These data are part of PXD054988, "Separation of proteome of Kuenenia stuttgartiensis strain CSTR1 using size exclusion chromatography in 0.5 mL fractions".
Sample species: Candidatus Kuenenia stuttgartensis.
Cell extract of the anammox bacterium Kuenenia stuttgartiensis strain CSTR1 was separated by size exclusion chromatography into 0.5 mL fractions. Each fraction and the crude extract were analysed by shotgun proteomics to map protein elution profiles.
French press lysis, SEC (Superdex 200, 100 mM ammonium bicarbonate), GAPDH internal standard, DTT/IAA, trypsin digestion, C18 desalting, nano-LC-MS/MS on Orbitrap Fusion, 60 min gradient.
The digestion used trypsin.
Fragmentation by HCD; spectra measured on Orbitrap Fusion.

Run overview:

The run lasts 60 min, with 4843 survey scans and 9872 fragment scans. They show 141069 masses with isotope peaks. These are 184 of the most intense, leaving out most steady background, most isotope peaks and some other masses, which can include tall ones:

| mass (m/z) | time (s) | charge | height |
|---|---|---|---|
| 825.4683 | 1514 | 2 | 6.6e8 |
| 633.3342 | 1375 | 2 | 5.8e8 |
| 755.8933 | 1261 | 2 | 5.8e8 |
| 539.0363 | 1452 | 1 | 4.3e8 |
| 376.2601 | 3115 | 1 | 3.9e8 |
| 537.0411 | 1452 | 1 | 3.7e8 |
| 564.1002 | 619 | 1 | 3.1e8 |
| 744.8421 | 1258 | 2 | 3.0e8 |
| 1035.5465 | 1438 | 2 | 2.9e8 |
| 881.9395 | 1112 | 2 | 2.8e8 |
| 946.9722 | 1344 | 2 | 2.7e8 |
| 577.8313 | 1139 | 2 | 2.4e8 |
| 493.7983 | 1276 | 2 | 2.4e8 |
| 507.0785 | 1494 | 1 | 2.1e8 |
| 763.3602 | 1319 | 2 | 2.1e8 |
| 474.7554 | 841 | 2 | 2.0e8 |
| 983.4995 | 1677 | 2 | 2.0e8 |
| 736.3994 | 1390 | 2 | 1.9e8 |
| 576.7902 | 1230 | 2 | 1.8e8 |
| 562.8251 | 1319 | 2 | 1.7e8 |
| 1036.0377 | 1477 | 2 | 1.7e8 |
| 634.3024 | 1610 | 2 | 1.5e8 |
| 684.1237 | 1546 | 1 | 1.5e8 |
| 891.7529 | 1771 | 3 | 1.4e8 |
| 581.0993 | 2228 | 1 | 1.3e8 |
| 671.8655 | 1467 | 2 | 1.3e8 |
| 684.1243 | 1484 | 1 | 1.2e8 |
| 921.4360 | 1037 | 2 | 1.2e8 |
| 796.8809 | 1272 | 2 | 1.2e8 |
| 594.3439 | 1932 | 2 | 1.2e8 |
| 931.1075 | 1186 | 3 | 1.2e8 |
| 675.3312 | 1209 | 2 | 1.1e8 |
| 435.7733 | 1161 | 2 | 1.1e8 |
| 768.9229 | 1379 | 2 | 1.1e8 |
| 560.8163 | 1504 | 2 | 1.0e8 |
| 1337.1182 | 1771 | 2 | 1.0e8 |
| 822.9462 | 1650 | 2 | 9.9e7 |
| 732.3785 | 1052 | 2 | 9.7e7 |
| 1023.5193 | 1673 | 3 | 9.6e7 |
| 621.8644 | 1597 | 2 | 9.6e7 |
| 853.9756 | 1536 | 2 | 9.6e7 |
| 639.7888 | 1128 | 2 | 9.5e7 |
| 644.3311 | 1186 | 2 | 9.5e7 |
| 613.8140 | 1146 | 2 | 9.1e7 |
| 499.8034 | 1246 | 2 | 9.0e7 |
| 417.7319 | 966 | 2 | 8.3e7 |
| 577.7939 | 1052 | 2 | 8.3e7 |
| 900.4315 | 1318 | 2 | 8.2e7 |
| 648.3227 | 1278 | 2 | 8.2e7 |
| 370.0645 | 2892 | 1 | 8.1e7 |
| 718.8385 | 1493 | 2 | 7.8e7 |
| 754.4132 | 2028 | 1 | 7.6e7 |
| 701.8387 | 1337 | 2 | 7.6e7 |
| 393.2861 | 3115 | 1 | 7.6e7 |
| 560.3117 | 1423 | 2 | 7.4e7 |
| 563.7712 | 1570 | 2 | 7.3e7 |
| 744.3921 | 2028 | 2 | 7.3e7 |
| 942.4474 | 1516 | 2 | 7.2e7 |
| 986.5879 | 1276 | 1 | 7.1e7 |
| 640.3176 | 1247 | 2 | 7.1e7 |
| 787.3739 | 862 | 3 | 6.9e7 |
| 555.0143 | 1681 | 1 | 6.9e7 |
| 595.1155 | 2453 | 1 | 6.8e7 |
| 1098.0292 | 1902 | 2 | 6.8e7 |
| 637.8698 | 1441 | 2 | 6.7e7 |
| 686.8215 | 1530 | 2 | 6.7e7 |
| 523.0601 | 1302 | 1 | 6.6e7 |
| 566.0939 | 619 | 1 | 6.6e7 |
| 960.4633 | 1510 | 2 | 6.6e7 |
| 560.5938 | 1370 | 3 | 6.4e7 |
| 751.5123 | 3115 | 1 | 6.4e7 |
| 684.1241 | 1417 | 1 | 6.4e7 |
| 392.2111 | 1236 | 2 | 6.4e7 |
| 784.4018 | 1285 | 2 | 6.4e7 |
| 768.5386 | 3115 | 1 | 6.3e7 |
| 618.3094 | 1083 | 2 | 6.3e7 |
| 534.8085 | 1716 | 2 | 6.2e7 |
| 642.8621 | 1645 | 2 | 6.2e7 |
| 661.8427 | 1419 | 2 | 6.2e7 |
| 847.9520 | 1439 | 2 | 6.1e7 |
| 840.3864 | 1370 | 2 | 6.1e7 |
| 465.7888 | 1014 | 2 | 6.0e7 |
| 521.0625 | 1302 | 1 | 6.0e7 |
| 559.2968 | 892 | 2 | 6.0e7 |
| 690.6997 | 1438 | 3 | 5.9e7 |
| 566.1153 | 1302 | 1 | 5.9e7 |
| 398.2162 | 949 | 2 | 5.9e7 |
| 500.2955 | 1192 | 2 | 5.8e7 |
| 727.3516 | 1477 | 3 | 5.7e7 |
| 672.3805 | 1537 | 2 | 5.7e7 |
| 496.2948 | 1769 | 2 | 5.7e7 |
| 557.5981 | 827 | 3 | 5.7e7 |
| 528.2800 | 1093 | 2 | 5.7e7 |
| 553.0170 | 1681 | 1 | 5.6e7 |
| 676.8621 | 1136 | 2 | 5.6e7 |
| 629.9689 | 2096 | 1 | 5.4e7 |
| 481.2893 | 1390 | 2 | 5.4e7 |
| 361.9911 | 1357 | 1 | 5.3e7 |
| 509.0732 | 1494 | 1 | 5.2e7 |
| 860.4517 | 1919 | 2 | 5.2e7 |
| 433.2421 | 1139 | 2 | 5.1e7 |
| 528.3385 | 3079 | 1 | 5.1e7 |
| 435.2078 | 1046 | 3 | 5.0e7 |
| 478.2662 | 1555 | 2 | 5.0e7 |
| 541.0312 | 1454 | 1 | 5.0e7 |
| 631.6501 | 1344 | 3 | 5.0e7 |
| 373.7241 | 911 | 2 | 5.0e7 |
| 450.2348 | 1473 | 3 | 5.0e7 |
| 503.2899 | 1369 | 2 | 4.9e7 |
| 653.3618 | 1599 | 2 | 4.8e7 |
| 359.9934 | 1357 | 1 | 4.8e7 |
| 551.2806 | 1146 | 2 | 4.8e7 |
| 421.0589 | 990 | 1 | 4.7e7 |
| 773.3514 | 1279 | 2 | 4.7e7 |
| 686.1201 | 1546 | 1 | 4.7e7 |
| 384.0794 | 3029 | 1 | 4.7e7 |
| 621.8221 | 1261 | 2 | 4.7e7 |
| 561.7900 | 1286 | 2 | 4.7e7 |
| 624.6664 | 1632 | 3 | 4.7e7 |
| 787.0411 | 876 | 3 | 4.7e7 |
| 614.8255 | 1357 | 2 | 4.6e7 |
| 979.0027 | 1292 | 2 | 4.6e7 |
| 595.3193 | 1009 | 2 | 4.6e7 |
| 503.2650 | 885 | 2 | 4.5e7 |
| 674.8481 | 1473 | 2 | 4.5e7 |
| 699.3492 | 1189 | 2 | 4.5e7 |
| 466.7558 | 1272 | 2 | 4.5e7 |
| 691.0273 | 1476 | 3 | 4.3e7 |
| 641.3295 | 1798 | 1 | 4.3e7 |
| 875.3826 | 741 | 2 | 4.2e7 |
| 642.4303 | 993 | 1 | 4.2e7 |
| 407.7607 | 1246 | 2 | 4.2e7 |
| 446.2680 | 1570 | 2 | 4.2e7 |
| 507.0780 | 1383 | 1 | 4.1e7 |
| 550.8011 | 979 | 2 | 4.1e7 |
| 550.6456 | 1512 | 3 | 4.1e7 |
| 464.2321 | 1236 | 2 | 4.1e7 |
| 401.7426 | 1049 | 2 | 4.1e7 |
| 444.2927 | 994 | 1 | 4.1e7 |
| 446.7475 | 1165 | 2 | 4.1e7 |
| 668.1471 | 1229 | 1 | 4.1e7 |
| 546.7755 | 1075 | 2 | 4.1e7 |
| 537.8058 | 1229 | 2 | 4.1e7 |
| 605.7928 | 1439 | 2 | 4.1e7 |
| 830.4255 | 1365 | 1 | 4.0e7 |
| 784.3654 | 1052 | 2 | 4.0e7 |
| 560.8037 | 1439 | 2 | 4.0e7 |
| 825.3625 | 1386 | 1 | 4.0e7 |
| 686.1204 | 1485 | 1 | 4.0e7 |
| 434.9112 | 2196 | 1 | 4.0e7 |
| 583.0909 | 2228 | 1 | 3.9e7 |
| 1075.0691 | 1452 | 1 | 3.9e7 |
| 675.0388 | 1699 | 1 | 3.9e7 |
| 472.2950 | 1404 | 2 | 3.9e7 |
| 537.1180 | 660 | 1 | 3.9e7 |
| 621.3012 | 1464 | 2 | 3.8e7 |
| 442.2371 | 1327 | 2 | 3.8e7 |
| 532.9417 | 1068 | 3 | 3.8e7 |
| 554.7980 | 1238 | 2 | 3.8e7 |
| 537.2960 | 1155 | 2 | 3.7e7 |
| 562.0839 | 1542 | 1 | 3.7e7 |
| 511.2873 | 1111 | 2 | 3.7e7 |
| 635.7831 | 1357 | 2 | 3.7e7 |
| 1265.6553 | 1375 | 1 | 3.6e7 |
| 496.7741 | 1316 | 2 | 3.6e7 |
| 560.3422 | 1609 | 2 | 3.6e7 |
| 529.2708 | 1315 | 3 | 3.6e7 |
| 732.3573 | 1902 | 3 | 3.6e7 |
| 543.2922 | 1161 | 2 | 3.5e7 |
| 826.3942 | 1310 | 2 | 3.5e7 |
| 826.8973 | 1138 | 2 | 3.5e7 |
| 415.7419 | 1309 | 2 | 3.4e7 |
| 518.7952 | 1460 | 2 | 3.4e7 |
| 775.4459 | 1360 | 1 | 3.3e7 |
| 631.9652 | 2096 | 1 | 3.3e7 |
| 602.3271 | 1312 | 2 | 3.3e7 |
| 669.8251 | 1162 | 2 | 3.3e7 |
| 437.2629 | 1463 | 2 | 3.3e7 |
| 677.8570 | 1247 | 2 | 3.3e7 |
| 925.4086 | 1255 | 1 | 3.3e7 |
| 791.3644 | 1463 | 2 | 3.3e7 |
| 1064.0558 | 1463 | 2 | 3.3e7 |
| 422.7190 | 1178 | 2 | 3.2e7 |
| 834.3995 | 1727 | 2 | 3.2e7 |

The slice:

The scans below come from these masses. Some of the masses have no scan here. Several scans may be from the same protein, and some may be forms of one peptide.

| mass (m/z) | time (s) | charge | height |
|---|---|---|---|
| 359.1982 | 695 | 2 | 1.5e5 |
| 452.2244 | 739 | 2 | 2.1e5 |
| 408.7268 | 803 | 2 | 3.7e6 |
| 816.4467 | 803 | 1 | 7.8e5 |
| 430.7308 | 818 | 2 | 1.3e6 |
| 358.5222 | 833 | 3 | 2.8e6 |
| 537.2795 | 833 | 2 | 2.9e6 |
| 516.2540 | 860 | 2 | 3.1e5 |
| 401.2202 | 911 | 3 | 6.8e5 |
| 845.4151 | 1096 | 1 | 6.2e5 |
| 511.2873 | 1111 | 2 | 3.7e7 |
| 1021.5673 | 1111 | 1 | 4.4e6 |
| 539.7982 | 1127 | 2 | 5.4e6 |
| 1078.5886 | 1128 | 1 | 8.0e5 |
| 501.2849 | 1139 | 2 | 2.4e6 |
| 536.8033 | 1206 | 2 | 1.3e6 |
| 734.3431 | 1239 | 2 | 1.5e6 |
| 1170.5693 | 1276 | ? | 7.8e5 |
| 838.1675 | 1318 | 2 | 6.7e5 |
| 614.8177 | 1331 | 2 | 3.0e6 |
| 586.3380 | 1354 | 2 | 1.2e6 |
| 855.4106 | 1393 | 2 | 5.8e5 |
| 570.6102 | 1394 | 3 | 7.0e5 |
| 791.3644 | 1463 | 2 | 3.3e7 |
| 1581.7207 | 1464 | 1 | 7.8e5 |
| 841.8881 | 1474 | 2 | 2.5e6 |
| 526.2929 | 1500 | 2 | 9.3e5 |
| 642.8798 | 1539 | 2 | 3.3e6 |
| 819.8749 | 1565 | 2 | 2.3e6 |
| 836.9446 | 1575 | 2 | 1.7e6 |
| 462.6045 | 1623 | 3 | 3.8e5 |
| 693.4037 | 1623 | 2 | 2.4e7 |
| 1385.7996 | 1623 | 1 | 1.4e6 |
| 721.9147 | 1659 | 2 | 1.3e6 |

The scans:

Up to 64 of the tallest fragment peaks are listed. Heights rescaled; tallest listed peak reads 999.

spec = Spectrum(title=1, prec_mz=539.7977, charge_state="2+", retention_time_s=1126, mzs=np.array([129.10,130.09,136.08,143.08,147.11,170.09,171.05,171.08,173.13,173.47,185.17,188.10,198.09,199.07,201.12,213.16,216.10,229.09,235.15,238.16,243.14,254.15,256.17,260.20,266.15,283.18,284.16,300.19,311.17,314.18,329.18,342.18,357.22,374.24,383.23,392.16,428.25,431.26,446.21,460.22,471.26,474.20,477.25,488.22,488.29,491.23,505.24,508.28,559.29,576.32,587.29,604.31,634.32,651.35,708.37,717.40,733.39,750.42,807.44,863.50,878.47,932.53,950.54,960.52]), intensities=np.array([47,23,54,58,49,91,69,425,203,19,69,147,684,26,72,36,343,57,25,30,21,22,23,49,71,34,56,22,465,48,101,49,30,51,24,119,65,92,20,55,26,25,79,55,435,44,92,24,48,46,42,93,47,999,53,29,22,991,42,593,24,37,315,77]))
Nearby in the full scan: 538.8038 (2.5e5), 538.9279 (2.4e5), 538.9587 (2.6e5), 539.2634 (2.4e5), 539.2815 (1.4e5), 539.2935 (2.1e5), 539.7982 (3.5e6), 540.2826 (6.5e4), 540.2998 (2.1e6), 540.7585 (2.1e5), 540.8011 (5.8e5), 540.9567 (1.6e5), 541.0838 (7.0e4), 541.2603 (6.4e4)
Marked peaks: y1-H2O 129.10, y1-NH3 130.09, Y immonium 136.08, y1 147.11, int. SI-CO 173.13, int. IV-CO 185.17, a2 188.10, b2-H2O 198.09, int. SI 201.12, int. IV 213.16, b2 216.10, int. GGN 229.09, y2 260.20, int. SIV 300.19, b3-H2O 311.17, b3 329.18, int. GGNI 342.18, y3-NH3 357.22, y3 374.24, int. YGGN 392.16, b4 428.25, y4 431.26, y5-NH3 471.26, y5 488.29, y6-NH3 634.32, y6 651.35, y7-NH3 733.39, y7 750.42, y8 863.50, y9-H2O 932.53, y9 950.54
Ranked matches:
* (+57.02)-ASIVYGGNIK [0.85]
* other [0.15]

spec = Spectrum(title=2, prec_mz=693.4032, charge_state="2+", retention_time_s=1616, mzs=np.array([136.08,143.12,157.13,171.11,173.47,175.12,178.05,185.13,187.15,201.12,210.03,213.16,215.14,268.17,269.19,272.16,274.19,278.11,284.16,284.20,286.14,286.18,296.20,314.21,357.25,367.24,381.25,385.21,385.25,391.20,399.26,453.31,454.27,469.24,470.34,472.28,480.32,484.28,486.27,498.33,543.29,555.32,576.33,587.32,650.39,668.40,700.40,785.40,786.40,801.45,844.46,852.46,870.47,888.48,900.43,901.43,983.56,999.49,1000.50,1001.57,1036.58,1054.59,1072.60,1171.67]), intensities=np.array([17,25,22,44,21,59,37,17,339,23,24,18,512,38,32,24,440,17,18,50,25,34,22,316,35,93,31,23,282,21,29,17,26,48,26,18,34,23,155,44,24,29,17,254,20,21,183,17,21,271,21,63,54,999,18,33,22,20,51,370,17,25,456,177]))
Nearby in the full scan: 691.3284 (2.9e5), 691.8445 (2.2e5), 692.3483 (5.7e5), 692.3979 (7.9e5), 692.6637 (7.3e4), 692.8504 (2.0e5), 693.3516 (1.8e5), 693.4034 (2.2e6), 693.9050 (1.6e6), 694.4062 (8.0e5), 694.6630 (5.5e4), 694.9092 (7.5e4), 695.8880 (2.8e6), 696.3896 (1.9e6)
Marked peaks: int. VA-CO 143.12, int. AI-CO 157.13, int. VA 171.11, y1 175.12, int. AI 185.13, a2 187.15, int. IS 201.12, int. LV 213.16, b2 215.14, int. AIS 272.16, y2 274.19, int. LVA 284.20, b3-H2O 296.20, b3 314.21, a4 357.25, b4-H2O 367.24, b4 385.25, y4-NH3 469.24, a5 470.34, b5-H2O 480.32, y4 486.27, b5 498.33, y5 587.32, b7-H2O 668.40, y6 700.40, y7 801.45, y8-H2O 870.47, y8 888.48, y9-H2O 983.56, y9 1001.57, y10-H2O 1054.59, y10 1072.60, y11 1171.67
Ranked matches:
* TLVAISTLTPDVR [0.99]

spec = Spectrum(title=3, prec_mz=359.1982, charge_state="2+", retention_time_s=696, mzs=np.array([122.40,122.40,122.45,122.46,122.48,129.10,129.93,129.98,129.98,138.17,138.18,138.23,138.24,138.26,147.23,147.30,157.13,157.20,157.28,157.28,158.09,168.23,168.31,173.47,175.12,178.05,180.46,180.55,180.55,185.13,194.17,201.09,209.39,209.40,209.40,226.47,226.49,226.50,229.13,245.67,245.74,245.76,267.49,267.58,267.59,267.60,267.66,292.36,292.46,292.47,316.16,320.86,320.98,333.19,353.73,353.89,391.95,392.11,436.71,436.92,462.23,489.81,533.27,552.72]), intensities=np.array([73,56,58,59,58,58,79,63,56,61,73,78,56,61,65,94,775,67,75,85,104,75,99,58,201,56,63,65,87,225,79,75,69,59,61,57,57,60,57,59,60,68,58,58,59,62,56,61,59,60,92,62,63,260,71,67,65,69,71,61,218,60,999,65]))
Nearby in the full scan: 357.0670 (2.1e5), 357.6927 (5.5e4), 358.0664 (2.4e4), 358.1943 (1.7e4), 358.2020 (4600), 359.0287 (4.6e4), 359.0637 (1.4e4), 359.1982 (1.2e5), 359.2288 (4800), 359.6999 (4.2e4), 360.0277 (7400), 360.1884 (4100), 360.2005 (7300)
Marked peaks: a2 157.13, y1-NH3 158.09, y1 175.12, b2 185.13, int. AE 201.09, y2-NH3 229.13, y3-NH3 316.16, y3 333.19, y4 462.23, y5 533.27
Ranked matches:
* ALAESAR [0.55]
* other [0.45]

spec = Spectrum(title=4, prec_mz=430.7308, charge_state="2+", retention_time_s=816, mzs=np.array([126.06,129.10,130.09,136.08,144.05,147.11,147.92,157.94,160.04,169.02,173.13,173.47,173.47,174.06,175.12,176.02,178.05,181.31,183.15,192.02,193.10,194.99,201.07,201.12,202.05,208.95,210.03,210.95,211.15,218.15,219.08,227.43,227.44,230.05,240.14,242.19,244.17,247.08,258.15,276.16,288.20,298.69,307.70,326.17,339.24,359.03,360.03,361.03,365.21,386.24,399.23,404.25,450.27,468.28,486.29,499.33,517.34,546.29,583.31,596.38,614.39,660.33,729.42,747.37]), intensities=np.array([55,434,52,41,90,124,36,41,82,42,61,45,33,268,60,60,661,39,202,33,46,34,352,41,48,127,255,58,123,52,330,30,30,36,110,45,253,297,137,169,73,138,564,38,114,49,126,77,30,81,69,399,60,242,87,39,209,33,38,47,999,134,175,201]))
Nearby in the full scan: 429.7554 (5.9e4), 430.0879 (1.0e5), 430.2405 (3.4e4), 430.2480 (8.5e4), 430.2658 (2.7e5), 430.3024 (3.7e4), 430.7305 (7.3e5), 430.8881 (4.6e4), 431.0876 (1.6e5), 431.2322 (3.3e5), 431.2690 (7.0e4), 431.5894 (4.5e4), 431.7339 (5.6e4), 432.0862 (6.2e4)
Marked peaks: y1-H2O 129.10, y1-NH3 130.09, y1 147.11, int. PI-CO 183.15, int. PI 211.15, a2 219.08, int. IK 242.19, b2 247.08, y2-H2O 258.15, y2 276.16, y5-H2O++ 298.69, y5++ 307.70, int. DPI 326.17, int. PIK 339.24, y6++ 365.21, y3-H2O 386.24, y3 404.25, int. PIKE 468.28, y4-H2O 499.33, y4 517.34, y5-H2O 596.38, y5 614.39, y6 729.42
Ranked matches:
* MDPIKEK [0.99]

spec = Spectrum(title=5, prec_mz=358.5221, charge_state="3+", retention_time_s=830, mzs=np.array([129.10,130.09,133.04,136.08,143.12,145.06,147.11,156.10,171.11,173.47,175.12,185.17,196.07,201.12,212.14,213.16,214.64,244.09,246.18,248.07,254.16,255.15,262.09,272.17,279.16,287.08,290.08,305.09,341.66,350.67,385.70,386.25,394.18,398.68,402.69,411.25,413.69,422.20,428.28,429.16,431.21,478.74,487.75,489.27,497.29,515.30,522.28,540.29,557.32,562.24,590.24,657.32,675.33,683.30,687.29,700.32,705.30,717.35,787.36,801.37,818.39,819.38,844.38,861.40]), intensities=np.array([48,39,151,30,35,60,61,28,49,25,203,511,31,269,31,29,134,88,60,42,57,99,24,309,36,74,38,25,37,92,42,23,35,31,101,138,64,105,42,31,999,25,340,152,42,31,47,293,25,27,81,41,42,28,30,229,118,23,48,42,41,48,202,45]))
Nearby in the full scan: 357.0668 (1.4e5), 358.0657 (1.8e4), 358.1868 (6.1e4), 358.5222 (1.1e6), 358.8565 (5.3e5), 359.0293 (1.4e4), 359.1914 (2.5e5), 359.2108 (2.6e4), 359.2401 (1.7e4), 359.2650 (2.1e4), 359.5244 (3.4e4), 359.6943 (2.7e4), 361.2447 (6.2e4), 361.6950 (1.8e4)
Marked peaks: C(cam) immonium 133.04, int. IG-CO 143.12, int. GS 145.06, int. IG 171.11, y1 175.12, a2 185.17, b2 213.16, y3++ 214.64, int. SC(+57.02) 248.07, y2-H2O 254.16, y2-NH3 255.15, int. C(+57.02)E-CO 262.09, y2 272.17, y4++ 279.16, int. GSC(+57.02)-H2O 287.08, int. C(+57.02)E 290.08, int. GSC(+57.02) 305.09, y5-NH3++ 350.67, y6-NH3++ 394.18, y6++ 402.69, y3-NH3 411.25, y7-H2O++ 422.20, y3 428.28, y7++ 431.21, y8-H2O++ 478.74, y8++ 487.75, y4-NH3 540.29, y4 557.32, y5-NH3 700.32, y5 717.35, y6-NH3 787.36, y7-NH3 844.38, y7 861.40
Ranked matches:
* VIGSC(+57.02)ERPR [0.99]

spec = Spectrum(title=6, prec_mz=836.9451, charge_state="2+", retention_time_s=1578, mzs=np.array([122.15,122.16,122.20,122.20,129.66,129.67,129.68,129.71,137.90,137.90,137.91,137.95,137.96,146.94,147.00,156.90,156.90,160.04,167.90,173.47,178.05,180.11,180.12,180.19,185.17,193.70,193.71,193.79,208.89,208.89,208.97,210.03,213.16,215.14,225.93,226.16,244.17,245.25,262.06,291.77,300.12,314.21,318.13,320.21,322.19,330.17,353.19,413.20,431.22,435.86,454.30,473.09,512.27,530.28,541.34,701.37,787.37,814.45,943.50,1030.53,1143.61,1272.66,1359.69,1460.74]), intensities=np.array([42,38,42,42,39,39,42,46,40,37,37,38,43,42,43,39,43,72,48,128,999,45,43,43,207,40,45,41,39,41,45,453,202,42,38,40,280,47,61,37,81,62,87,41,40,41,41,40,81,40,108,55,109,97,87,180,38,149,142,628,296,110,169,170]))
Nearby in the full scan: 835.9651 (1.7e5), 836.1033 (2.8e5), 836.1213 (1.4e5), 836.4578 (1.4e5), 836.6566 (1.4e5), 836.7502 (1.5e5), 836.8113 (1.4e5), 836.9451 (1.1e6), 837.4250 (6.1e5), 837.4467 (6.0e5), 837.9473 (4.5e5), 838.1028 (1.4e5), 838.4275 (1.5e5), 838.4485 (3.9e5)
Marked peaks: a2 185.17, b2 213.16, int. LT 215.14, y2-H2O 226.16, y2 244.17, int. TSE-H2O 300.12, b3 314.21, int. TSE 318.13, int. SEI 330.17, int. LTSE 431.22, y4 454.30, b5-H2O 512.27, b5 530.28, y5 541.34, y6 701.37, y7 814.45, y8 943.50, y9 1030.53, y10 1143.61, y11 1272.66, y12 1359.69, y13 1460.74
Ranked matches:
* VLTSEISEIC(+57.02)SPIPK [0.99]

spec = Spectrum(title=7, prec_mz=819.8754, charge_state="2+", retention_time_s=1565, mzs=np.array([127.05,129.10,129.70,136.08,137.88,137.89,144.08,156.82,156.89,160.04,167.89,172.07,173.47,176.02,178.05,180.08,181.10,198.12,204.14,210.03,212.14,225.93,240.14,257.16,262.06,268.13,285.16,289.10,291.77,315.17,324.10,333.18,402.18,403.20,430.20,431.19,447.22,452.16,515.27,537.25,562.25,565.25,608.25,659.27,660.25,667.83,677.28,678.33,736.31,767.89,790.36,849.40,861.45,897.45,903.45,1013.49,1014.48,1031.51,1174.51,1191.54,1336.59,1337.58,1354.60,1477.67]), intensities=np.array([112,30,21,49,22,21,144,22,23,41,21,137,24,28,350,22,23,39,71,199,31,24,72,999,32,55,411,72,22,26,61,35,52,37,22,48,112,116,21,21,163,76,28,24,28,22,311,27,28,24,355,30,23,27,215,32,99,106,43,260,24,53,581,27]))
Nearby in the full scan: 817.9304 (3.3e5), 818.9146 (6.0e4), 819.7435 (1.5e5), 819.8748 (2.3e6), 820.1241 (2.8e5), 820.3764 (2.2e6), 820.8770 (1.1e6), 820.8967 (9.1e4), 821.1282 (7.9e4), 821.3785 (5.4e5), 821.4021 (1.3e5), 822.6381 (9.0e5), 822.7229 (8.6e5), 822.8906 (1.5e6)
Marked peaks: y1-H2O 129.10, Y immonium 136.08, a1 144.08, b1 172.07, y2 204.14, a2 257.16, b2-NH3 268.13, b2 285.16, int. C(+57.02)Q 289.10, y3-H2O 315.17, int. YC(+57.02) 324.10, y3 333.18, int. C(+57.02)QI 402.18, y4-NH3 430.20, b3-NH3 431.19, y4 447.22, int. YC(+57.02)Q 452.16, int. C(+57.02)QII 515.27, y5 562.25, int. IYC(+57.02)Q 565.25, b4 608.25, y6-H2O 659.27, y6-NH3 660.25, y6 677.28, b5 736.31, y7 790.36, b6 849.40, y8 903.45, y9-H2O 1013.49, y9-NH3 1014.48, y9 1031.51, y10 1191.54, y11-H2O 1336.59, y11-NH3 1337.58, y11 1354.60
Ranked matches:
* (+57.02)-NIYC(+57.02)QIIDDNEGK [0.80]
* other [0.20]

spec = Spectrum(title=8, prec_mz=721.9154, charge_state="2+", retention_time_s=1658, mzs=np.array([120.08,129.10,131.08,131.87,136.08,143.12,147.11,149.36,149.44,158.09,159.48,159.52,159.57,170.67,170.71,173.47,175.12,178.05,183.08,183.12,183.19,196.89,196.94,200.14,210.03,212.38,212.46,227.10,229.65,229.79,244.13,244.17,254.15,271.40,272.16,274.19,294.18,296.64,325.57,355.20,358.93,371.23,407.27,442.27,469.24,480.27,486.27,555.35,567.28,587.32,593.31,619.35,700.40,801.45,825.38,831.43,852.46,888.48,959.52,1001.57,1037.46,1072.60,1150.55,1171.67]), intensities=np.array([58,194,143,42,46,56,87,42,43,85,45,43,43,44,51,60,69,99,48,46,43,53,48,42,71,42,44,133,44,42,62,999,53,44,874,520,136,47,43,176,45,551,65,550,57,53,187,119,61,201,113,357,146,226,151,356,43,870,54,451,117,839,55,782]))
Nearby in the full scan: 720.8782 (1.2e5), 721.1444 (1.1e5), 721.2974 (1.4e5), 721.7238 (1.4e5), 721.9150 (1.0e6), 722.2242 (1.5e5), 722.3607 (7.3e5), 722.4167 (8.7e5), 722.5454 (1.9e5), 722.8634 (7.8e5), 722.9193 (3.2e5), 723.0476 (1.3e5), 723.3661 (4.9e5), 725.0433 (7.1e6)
Relative to scan 2, this peptide measures about 57.02 Da heavier. Shared peaks include scan 2's y4, y5, y6, y7, y8, y9, y10 and y11. Moved by the same mass: that scan's b2 to 272.16, b3 to 371.23, b4 to 442.27, b5 to 555.35.
Marked peaks: a1 131.08, y1-NH3 158.09, y1 175.12, a2 244.17, b2-H2O 254.15, b2 272.16, y2 274.19, b3 371.23, b4 442.27, y4-NH3 469.24, y4 486.27, b5 555.35, y5 587.32, y6 700.40, y7 801.45, y8 888.48, y9 1001.57, y10 1072.60, y11 1171.67
Ranked matches:
* (+57.02)-TLVAISTLTPDVR [0.65]
* other [0.35]

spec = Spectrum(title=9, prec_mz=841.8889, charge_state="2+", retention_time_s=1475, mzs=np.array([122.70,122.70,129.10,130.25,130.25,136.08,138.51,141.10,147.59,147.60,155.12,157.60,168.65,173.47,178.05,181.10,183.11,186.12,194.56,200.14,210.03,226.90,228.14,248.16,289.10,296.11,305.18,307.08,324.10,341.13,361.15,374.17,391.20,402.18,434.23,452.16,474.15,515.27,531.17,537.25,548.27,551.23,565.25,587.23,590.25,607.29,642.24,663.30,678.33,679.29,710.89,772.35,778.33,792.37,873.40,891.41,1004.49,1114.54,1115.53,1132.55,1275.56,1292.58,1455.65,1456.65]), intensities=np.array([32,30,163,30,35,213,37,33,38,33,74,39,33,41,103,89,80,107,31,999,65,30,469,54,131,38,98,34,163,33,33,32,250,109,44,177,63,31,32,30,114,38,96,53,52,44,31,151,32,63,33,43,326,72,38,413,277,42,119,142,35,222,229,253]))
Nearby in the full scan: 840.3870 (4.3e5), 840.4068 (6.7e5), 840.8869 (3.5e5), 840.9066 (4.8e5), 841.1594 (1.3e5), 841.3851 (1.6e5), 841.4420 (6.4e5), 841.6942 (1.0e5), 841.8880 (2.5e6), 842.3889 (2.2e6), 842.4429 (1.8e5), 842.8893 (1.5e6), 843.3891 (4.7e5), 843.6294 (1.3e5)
Marked peaks: Y immonium 136.08, int. GK 186.12, a2 200.14, b2 228.14, y2 248.16, int. C(+57.02)Q 289.10, int. YC(+57.02)-CO 296.11, y3 305.18, int. YC(+57.02) 324.10, b3-NH3 374.17, b3 391.20, int. C(+57.02)QI 402.18, y4 434.23, int. YC(+57.02)Q 452.16, int. DDNE 474.15, int. C(+57.02)QII 515.27, y5 548.27, b4 551.23, int. IYC(+57.02)Q 565.25, y6 663.30, b5 679.29, y7 778.33, b6 792.37, y8-H2O 873.40, y8 891.41, y9 1004.49, y10-H2O 1114.54, y10-NH3 1115.53, y10 1132.55, y11-NH3 1275.56, y11 1292.58, y12 1455.65, y12 isotope 1456.65
Ranked matches:
* NIYC(+57.02)QIIDDNEGKT [0.99]

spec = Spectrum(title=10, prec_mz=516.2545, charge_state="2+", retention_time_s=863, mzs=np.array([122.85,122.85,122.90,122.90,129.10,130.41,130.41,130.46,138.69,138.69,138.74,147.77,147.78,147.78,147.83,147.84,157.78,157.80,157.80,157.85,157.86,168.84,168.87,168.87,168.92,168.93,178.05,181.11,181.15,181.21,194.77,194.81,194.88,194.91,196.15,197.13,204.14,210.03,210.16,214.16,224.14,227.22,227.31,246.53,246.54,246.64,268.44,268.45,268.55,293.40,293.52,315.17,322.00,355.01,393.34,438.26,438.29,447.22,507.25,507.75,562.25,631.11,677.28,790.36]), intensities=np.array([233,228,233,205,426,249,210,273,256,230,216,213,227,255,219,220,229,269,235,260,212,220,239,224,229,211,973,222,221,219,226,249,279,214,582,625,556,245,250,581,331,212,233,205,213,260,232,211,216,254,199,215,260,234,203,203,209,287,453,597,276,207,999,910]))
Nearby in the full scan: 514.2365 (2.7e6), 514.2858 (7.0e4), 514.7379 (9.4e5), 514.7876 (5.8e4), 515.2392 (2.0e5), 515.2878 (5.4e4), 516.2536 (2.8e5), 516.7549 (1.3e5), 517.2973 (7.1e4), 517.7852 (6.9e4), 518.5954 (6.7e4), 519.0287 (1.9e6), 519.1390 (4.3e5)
Marked peaks: y1-H2O 129.10, y2 204.14, a2 214.16, b2-H2O 224.14, y3-H2O 315.17, y4 447.22, p-H2O++ 507.25, y5 562.25, y6 677.28, y7 790.36
Ranked matches:
* QIIDDNEGK [0.99]

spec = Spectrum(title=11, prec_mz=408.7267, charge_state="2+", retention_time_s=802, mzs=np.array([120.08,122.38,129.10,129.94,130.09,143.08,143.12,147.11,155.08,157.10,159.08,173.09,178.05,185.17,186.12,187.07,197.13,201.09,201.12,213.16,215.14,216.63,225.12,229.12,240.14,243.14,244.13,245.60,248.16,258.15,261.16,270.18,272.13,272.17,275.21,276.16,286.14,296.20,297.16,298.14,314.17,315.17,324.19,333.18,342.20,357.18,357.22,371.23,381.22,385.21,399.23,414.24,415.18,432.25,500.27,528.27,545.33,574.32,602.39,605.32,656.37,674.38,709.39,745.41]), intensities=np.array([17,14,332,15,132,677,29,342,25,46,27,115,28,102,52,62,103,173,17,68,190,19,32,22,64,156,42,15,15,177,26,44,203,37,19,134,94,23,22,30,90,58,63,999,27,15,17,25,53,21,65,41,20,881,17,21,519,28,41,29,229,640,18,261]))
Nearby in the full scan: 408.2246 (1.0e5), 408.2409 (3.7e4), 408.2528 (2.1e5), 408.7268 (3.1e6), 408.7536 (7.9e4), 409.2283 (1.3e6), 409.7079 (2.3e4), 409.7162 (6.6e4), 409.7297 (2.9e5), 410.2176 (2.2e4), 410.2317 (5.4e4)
Marked peaks: y1-H2O 129.10, y1-NH3 130.09, b2 143.08, y1 147.11, int. VG 157.10, int. GE-CO 159.08, int. AE-CO 173.09, int. IV-CO 185.17, int. GE 187.07, int. AE 201.09, int. IV 213.16, int. EI-CO 215.14, y4++ 216.63, int. EI-H2O 225.12, int. EI 243.14, a3 244.13, y2-H2O 258.15, int. IVG 270.18, b3 272.13, y2 276.16, int. VGE 286.14, int. AEI 314.17, y3-H2O 315.17, int. EIV-H2O 324.19, y3 333.18, int. EIV 342.20, a4 357.22, b4 385.21, int. EIVG 399.23, y4-H2O 414.24, y4 432.25, y5 545.33, y6-H2O 656.37, y6 674.38, y7 745.41
Ranked matches:
* AAEIVGEK [0.99]

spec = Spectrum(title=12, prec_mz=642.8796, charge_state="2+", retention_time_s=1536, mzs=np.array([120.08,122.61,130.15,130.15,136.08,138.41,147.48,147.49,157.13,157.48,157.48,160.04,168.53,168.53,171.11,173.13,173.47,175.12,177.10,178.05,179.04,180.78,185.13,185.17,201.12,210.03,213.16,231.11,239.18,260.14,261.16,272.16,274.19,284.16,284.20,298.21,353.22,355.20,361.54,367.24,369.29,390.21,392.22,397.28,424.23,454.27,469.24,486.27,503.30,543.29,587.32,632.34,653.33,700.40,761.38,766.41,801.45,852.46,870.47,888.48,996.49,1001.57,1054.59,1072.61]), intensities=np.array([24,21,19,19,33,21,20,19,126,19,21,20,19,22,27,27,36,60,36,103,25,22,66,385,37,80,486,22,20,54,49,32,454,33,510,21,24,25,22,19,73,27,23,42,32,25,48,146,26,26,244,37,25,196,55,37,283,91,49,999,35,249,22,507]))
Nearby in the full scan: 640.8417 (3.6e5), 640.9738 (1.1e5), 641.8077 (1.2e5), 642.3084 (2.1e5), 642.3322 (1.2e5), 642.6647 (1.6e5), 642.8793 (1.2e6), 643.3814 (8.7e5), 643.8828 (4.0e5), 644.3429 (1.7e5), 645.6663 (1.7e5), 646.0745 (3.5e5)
Relative to scan 2, this peptide measures about 101.05 Da lighter. The peaks in common include that scan's y2, y4, y5, y6, y7, y8, y9 and y10. Moved by the same mass: that scan's b3 to 213.16 (b2 here), b4 to 284.20 (b3 here), b5 to 397.28 (b4 here).
Marked peaks: int. AI-CO 157.13, int. VA 171.11, int. IS-CO 173.13, y1 175.12, int. AI 185.13, a2 185.17, int. IS 201.12, b2 213.16, int. AIS 272.16, y2 274.19, b3 284.20, a4 369.29, y7-H2O++ 392.22, b4 397.28, y4-NH3 469.24, y4 486.27, y5 587.32, y6 700.40, y7 801.45, y8-H2O 870.47, y8 888.48, y9 1001.57, y10-H2O 1054.59, y10 1072.61
Ranked matches:
* LVAISTLTPDVR [0.99]

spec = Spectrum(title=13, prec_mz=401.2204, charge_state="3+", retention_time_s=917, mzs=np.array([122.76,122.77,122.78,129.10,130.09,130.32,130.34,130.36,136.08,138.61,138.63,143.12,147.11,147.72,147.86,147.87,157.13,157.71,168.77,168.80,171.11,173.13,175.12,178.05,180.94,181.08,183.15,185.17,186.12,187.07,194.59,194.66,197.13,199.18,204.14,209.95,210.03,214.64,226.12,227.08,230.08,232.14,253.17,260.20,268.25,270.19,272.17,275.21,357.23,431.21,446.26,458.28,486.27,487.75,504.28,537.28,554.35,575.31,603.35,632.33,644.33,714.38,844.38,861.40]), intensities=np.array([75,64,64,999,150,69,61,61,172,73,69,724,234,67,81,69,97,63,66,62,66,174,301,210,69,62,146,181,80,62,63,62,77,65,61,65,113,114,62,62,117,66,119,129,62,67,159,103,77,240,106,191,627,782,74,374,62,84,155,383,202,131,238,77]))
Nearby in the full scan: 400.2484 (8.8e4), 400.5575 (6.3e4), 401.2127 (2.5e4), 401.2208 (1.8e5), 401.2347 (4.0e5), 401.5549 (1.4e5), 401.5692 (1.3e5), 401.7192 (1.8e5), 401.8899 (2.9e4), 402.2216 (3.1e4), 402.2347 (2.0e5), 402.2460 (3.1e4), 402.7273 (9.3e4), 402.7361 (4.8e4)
Relative to scan 5, this peptide measures about 128.09 Da heavier. Shared peaks include scan 5's y1, y2, y3++, y7, y7++ and y8++.
Marked peaks: y1 175.12, y3++ 214.64, y2 272.17, y7++ 431.21, y8++ 487.75, y9++ 537.28, y7-NH3 844.38, y7 861.40
Ranked matches:
* KVIGSC(+57.02)ERPR [0.99]

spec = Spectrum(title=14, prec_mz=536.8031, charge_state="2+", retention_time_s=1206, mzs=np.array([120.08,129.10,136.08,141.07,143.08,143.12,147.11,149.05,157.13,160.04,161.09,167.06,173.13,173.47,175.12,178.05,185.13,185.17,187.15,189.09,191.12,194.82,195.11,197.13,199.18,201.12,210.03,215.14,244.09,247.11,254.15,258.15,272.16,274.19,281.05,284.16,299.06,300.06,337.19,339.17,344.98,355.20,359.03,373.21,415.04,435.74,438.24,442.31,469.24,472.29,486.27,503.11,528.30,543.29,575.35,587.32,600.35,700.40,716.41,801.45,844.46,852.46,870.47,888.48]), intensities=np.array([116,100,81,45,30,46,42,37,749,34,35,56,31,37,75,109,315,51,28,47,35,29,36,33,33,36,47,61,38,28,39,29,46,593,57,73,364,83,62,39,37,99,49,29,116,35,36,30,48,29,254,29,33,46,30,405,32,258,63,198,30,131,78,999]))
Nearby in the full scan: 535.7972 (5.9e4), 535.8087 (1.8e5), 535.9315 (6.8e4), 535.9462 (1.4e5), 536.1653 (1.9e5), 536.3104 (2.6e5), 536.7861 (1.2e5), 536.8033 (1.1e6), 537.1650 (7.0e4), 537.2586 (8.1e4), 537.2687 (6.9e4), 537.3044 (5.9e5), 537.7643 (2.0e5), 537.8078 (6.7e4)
Relative to scan 12, the neutral mass is about 212.15 Da lighter. The peaks in common include scan 12's y1, y2, y4, y5, y6, y7 and y8. Moved by the same mass: scan 12's b4 to 185.13 (b2 here).
Marked peaks: a2 157.13, int. ST-CO 161.09, int. IS-CO 173.13, y1 175.12, b2 185.13, int. TL-CO 187.15, int. ST 189.09, int. TL-H2O 197.13, int. IS 201.12, int. TL 215.14, b3-H2O 254.15, b3 272.16, y2 274.19, b4-H2O 355.20, b4 373.21, y8-H2O++ 435.74, y4-NH3 469.24, y4 486.27, p-NH3++ 528.30, y5 587.32, y6 700.40, y7 801.45, y8-H2O 870.47, y8 888.48
Ranked matches:
* AISTLTPDVR [0.99]

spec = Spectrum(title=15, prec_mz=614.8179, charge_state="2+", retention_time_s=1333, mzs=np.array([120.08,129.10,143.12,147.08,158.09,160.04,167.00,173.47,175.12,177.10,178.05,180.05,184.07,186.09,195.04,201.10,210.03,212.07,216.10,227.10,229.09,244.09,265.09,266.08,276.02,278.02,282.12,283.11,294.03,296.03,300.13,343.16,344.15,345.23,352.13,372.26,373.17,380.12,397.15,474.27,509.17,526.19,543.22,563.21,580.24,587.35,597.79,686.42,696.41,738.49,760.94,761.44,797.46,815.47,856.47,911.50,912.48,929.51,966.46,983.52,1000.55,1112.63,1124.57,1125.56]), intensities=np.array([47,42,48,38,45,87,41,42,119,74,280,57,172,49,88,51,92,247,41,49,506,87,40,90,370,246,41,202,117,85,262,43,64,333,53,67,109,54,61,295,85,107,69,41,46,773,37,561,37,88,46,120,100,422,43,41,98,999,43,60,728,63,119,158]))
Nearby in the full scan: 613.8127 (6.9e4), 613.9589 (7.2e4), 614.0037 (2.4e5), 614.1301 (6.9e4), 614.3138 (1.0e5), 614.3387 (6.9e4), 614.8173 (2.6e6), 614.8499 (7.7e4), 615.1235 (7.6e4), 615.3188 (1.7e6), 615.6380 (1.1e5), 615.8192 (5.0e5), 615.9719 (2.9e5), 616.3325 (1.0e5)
Marked peaks: y1-NH3 158.09, y1 175.12, int. NA 186.09, a2 201.10, b2-NH3 212.07, int. NE-CO 216.10, b2 229.09, int. NE 244.09, b3-H2O 282.12, b3-NH3 283.11, b3 300.13, int. NEV 343.16, y3 345.23, b4-NH3 397.15, y4 474.27, b5-NH3 526.19, b5 543.22, y5 587.35, y6 686.42, y7-H2O 797.46, y7 815.47, y8-H2O 911.50, y8-NH3 912.48, y8 929.51, y9-NH3 983.52, y9 1000.55
Ranked matches:
* NNANEVLEGLR [0.99]

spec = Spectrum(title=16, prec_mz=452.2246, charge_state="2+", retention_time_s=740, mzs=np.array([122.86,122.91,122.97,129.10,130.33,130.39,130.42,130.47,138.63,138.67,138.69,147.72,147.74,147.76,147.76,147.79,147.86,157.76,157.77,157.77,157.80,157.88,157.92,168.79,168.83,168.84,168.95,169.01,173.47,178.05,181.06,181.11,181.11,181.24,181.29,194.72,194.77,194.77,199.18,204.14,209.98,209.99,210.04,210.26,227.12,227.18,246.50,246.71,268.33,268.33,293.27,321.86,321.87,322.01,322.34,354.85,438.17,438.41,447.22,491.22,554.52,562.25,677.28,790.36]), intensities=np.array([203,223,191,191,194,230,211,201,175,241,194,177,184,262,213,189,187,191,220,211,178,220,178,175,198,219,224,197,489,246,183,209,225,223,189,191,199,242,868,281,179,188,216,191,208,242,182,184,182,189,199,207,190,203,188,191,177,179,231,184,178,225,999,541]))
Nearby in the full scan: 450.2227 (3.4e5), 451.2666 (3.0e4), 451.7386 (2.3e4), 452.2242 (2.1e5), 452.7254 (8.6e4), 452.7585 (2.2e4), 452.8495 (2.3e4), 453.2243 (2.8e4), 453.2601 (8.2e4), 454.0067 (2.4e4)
Relative to scan 10, the neutral mass is about 128.06 Da lighter. Recurring here: that scan's y2, y4, y5, y6 and y7.
Marked peaks: y1-H2O 129.10, a2 199.18, y2 204.14, b2 227.18, y4 447.22, y5 562.25, y6 677.28, y7 790.36
Ranked matches:
* IIDDNEGK [0.99]

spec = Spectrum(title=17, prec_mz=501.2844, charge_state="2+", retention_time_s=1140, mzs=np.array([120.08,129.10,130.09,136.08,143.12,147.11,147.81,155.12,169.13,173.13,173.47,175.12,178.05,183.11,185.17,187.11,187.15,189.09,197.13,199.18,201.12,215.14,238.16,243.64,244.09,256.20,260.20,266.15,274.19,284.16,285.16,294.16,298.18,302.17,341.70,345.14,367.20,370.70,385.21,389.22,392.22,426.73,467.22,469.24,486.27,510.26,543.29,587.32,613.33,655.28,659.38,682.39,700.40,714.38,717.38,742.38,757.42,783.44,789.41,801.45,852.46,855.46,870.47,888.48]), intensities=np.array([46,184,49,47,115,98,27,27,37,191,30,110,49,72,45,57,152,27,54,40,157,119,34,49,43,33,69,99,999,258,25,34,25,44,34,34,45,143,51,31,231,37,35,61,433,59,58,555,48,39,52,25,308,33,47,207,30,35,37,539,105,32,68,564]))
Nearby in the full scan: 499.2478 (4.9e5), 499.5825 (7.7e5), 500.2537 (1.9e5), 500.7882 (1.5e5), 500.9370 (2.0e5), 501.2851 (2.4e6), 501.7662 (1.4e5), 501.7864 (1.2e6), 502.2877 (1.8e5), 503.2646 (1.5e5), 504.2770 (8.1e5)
Relative to scan 14, the neutral mass is about 71.04 Da lighter. Recurring here: that scan's y1, y2, y4, y5, y6, y7 and y8. Shifted by that mass: that scan's b3 to 201.12 (b2 here), b4 to 302.17 (b3 here).
Marked peaks: a2 173.13, y1 175.12, b2-H2O 183.11, int. TL-CO 187.15, int. ST 189.09, int. TL-H2O 197.13, b2 201.12, int. TL 215.14, y4++ 243.64, y2 274.19, b3-H2O 284.16, y5-H2O++ 285.16, y5++ 294.16, b3 302.17, y6-H2O++ 341.70, y3 389.22, y7-H2O++ 392.22, y4-NH3 469.24, y4 486.27, y5 587.32, y6-H2O 682.39, y6 700.40, y7-H2O 783.44, y7 801.45, y8-H2O 870.47, y8 888.48
Ranked matches:
* ISTLTPDVR [0.99]

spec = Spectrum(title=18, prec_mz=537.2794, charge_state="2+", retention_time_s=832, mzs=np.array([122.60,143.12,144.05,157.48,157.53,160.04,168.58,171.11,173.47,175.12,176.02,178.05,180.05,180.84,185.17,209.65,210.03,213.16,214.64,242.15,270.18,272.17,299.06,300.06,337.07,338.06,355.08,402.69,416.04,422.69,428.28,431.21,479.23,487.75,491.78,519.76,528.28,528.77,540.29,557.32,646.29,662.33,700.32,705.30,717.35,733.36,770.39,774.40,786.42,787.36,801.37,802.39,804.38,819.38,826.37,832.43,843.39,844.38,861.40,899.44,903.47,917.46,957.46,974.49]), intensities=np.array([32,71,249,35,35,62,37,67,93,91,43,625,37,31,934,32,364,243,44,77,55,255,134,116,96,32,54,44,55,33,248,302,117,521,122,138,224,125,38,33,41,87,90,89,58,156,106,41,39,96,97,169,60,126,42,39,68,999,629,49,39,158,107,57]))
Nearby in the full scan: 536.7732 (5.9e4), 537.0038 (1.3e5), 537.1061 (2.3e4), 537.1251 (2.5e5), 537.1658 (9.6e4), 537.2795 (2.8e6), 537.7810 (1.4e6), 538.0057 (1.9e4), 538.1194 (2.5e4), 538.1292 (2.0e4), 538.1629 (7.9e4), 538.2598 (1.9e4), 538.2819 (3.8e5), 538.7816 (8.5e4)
Same neutral mass as scan 5, in a different charge state and at about the same time. Shared peaks include scan 5's y2, y3, y4, y5, y6++, y7, y7++ and y8++.
Marked peaks: int. IG-CO 143.12, int. IG 171.11, y1 175.12, a2 185.17, b2 213.16, b3 270.18, y2 272.17, y6++ 402.69, y7-NH3++ 422.69, y3 428.28, y7++ 431.21, y8-NH3++ 479.23, y8++ 487.75, p-H2O++ 528.28, p-NH3++ 528.77, y4-NH3 540.29, y4 557.32, b6 646.29, y5-NH3 700.32, y5 717.35, a7 774.40, y6-NH3 787.36, b7 802.39, y6 804.38, y7-H2O 843.39, y7-NH3 844.38, y7 861.40, b8 899.44, y8-NH3 957.46, y8 974.49
Ranked matches:
* VIGSC(+57.02)ERPR [0.99]

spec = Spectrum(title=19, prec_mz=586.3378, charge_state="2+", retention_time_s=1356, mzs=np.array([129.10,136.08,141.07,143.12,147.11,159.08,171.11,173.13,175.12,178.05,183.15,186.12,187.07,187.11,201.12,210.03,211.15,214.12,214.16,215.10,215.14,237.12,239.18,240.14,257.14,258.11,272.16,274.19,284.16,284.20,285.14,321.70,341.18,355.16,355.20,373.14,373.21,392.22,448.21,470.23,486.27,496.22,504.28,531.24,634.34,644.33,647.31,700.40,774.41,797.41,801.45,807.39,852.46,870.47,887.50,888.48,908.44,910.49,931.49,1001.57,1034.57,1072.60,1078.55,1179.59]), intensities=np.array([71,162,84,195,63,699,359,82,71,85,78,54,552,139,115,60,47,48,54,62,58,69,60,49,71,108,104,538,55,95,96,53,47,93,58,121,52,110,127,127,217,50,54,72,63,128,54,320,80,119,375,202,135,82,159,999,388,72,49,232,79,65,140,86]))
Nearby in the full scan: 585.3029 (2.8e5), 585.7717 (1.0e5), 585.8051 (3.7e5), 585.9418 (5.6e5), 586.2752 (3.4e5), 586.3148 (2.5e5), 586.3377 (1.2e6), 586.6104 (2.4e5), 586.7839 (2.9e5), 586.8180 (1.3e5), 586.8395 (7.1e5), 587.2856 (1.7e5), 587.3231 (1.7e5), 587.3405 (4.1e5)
Against scan 14, the neutral mass is about 99.07 Da heavier. Recurring here: that scan's y1, y2, y4, y6, y7 and y8. Moved by the same mass: that scan's b2 to 284.20 (b3 here).
Marked peaks: a2 143.12, b2 171.11, y1 175.12, int. AIS 272.16, y2 274.19, b3 284.20, int. AIST 373.21, y7-H2O++ 392.22, y4 486.27, y6 700.40, y7 801.45, y8-H2O 870.47, y8 888.48, y9 1001.57, y10 1072.60
Ranked matches:
* VAISTLTPDVR [0.99]

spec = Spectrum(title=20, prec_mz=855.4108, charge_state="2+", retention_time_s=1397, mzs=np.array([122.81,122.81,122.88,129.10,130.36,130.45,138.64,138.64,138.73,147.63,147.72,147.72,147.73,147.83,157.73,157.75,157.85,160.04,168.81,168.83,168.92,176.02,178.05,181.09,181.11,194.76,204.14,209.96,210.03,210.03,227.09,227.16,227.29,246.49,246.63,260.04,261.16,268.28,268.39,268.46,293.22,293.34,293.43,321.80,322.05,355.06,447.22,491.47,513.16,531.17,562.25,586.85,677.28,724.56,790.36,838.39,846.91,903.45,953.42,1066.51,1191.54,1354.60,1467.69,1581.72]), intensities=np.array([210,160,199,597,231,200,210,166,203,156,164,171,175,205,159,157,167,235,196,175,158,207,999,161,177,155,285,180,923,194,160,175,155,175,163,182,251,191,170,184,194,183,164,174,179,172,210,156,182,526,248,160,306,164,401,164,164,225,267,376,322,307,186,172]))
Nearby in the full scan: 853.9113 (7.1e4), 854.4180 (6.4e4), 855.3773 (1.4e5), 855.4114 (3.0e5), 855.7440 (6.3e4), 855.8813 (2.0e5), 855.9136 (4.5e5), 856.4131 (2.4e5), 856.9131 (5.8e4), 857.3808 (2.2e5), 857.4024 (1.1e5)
Relative to scan 10, the neutral mass is about 678.31 Da heavier. The peaks in common include scan 10's y2, y4, y5, y6 and y7.
Marked peaks: y1-H2O 129.10, y2 204.14, y4 447.22, y5 562.25, y6 677.28, y7 790.36, p-NH3++ 846.91, y8 903.45, y10 1191.54, y11 1354.60, y12 1467.69, y13 1581.72
Ranked matches:
* KNIYC(+57.02)QIIDDNEGK [0.99]

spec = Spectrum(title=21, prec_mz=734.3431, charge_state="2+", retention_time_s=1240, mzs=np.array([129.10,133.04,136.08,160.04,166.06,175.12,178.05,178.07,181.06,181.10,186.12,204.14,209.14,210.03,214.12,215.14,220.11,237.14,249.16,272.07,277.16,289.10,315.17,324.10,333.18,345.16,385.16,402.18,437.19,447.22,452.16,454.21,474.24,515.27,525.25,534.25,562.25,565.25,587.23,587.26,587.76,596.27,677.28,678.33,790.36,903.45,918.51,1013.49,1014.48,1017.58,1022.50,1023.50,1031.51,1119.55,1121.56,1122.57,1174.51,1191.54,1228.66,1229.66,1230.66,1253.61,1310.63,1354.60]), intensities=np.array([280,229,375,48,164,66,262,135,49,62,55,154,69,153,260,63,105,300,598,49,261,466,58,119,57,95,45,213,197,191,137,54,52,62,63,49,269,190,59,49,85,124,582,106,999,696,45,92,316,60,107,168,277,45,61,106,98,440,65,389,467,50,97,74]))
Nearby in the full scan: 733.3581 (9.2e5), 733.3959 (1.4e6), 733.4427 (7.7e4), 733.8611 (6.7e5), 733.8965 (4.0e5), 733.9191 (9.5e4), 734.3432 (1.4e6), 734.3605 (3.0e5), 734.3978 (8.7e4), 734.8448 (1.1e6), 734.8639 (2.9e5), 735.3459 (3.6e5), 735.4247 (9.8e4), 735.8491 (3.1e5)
Compared with scan 20, the neutral mass is about 242.14 Da lighter. Recurring here: that scan's y2, y4, y5, y6, y7, y8, y10 and y11.
Marked peaks: y1-H2O 129.10, C(cam) immonium 133.04, Y immonium 136.08, y2-H2O 186.12, y2 204.14, a2 249.16, b2 277.16, int. C(+57.02)Q 289.10, y3-H2O 315.17, int. YC(+57.02) 324.10, y3 333.18, int. C(+57.02)QI 402.18, b3 437.19, y4 447.22, int. YC(+57.02)Q 452.16, int. C(+57.02)QII 515.27, y5 562.25, b4 565.25, y10-H2O++ 587.26, y10-NH3++ 587.76, y10++ 596.27, y6 677.28, b5 678.33, y7 790.36, y8 903.45, y9-H2O 1013.49, y9-NH3 1014.48, y9 1031.51, y10-NH3 1174.51, y10 1191.54, y11 1354.60
Ranked matches:
* IYC(+57.02)QIIDDNEGK [0.99]

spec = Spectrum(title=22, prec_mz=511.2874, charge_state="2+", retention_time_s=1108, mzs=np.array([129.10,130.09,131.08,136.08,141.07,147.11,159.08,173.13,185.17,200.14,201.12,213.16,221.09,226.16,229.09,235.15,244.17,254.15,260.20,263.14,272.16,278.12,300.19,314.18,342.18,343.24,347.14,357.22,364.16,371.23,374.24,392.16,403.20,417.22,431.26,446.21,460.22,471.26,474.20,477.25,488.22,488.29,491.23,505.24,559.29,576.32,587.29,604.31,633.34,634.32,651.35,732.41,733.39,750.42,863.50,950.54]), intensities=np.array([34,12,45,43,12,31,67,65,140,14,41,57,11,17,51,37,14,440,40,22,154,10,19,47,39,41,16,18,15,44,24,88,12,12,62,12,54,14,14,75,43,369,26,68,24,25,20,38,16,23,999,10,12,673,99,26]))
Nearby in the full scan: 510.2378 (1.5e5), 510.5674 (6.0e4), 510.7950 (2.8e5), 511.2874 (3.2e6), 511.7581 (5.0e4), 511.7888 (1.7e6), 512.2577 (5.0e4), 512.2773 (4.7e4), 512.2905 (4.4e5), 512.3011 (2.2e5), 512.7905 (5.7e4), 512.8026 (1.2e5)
Compared with scan 1, this peptide measures about 57.02 Da lighter. Recurring here: scan 1's y2, y3, y4, y5, y6, y7, y8 and y9. Shifted by that mass: scan 1's b2 to 159.08, b3 to 272.16, b4 to 371.23.
Marked peaks: y1-H2O 129.10, y1-NH3 130.09, a2 131.08, Y immonium 136.08, b2-H2O 141.07, y1 147.11, b2 159.08, int. SI-CO 173.13, int. IV-CO 185.17, int. SI 201.12, int. IV 213.16, int. YG 221.09, int. GGN 229.09, int. VY-CO 235.15, a3 244.17, b3-H2O 254.15, y2 260.20, int. VY 263.14, b3 272.16, int. YGG 278.12, int. SIV 300.19, int. GGNI 342.18, a4 343.24, y3-NH3 357.22, b4 371.23, y3 374.24, int. YGGN 392.16, y4 431.26, y5-NH3 471.26, y5 488.29, y6-NH3 634.32, y6 651.35, y7-NH3 733.39, y7 750.42, y8 863.50, y9 950.54
Ranked matches:
* ASIVYGGNIK [0.99]

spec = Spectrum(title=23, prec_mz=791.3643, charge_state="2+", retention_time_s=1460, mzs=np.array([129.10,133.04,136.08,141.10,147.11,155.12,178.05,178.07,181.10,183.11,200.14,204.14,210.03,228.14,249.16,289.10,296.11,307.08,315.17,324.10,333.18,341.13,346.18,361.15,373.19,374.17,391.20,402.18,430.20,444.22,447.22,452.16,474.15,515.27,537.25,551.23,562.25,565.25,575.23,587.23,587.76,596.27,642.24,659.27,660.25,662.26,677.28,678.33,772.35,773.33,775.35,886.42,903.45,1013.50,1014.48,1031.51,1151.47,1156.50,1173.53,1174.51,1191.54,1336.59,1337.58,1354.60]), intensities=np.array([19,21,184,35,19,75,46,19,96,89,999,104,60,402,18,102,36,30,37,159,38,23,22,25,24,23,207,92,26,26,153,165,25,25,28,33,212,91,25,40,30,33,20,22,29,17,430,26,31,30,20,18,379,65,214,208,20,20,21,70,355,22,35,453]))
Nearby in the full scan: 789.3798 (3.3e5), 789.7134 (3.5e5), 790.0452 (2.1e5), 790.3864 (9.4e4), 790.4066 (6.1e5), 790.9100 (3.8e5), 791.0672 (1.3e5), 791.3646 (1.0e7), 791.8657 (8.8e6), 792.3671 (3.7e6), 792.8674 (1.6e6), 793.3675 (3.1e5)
Compared with scan 9, this peptide measures about 101.05 Da lighter. Recurring here: scan 9's b2, b3 and b4. Moved by the same mass: that scan's y2 to 147.11 (y1 here), y3 to 204.14 (y2 here), y4 to 333.18 (y3 here), y5 to 447.22 (y4 here), y6 to 562.25 (y5 here).
Marked peaks: y1-H2O 129.10, C(cam) immonium 133.04, Y immonium 136.08, y1 147.11, a2 200.14, y2 204.14, b2 228.14, int. C(+57.02)Q 289.10, int. YC(+57.02)-CO 296.11, y3-H2O 315.17, int. YC(+57.02) 324.10, y3 333.18, b3-H2O 373.19, b3-NH3 374.17, b3 391.20, int. C(+57.02)QI 402.18, y4-NH3 430.20, y4 447.22, int. YC(+57.02)Q 452.16, int. DDNE 474.15, int. C(+57.02)QII 515.27, b4 551.23, y5 562.25, int. IYC(+57.02)Q 565.25, y10-NH3++ 587.76, y10++ 596.27, y6-H2O 659.27, y6-NH3 660.25, b5-NH3 662.26, y6 677.28, y7-H2O 772.35, y7-NH3 773.33, b6-NH3 775.35, y8-NH3 886.42, y8 903.45, y9-H2O 1013.50, y9-NH3 1014.48, y9 1031.51, y10-H2O 1173.53, y10-NH3 1174.51, y10 1191.54, y11-H2O 1336.59, y11-NH3 1337.58, y11 1354.60
Ranked matches:
* NIYC(+57.02)QIIDDNEGK [0.99]

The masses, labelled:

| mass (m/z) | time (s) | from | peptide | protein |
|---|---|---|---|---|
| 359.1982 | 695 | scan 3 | ALAESAR (uncertain) | rplR, if the peptide is right |
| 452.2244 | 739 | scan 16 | IIDDNEGK | rplR |
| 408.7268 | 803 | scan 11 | AAEIVGEK | rplR |
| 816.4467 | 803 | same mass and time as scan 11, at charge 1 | AAEIVGEK | rplR |
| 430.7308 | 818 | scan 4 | MDPIKEK | rplR |
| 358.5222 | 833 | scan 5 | VIGSC(+57.02)ERPR | rplR |
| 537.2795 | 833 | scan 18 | VIGSC(+57.02)ERPR | rplR |
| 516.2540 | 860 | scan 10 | QIIDDNEGK | rplR |
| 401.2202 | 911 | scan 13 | KVIGSC(+57.02)ERPR | rplR |
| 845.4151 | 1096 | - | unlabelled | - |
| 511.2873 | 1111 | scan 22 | ASIVYGGNIK | rplR |
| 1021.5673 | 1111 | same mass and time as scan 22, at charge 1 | ASIVYGGNIK | rplR |
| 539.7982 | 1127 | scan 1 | (+57.02)-ASIVYGGNIK | rplR |
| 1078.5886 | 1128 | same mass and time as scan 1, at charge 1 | (+57.02)-ASIVYGGNIK | rplR |
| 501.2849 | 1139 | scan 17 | ISTLTPDVR | rplR |
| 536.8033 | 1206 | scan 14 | AISTLTPDVR | rplR |
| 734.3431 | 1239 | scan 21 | IYC(+57.02)QIIDDNEGK | rplR |
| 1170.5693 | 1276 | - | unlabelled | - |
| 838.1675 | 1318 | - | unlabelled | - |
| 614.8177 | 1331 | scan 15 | NNANEVLEGLR | rnfC |
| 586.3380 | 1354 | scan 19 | VAISTLTPDVR | rplR |
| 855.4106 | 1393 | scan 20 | KNIYC(+57.02)QIIDDNEGK | rplR |
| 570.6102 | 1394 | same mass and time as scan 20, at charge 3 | KNIYC(+57.02)QIIDDNEGK | rplR |
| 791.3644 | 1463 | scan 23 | NIYC(+57.02)QIIDDNEGK | rplR |
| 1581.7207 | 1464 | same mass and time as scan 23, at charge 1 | NIYC(+57.02)QIIDDNEGK | rplR |
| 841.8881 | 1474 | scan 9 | NIYC(+57.02)QIIDDNEGKT | rplR |
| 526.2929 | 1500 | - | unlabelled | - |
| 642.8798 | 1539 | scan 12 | LVAISTLTPDVR | rplR |
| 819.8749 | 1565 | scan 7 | (+57.02)-NIYC(+57.02)QIIDDNEGK (uncertain) | rplR, if the peptide is right |
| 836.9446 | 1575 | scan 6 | VLTSEISEIC(+57.02)SPIPK | rnfC |
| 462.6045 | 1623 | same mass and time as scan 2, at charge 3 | TLVAISTLTPDVR | rplR |
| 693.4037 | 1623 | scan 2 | TLVAISTLTPDVR | rplR |
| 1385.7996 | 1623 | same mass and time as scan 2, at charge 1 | TLVAISTLTPDVR | rplR |
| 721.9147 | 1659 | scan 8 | (+57.02)-TLVAISTLTPDVR (uncertain) | rplR, if the peptide is right |

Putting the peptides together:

- Scans 1, 2, 4, 5, 9, 10, 11, 12, 13, 14, 16, 17, 18, 19, 20, 21, 22 and 23: 16 peptides of Large ribosomal subunit protein uL18 (rplR, Q1Q160, Kuenenia stuttgartiensis). These scans cover residues 1-7, 21-30 and 38-82 of its 122 residues. Scans 3, 7 and 8 may belong here too.
- Scans 6 and 15: 2 peptides of Ion-translocating oxidoreductase complex subunit C (rnfC, Q1Q5X5, Kuenenia stuttgartiensis). These scans cover residues 24-38 and 187-197 of its 446 residues.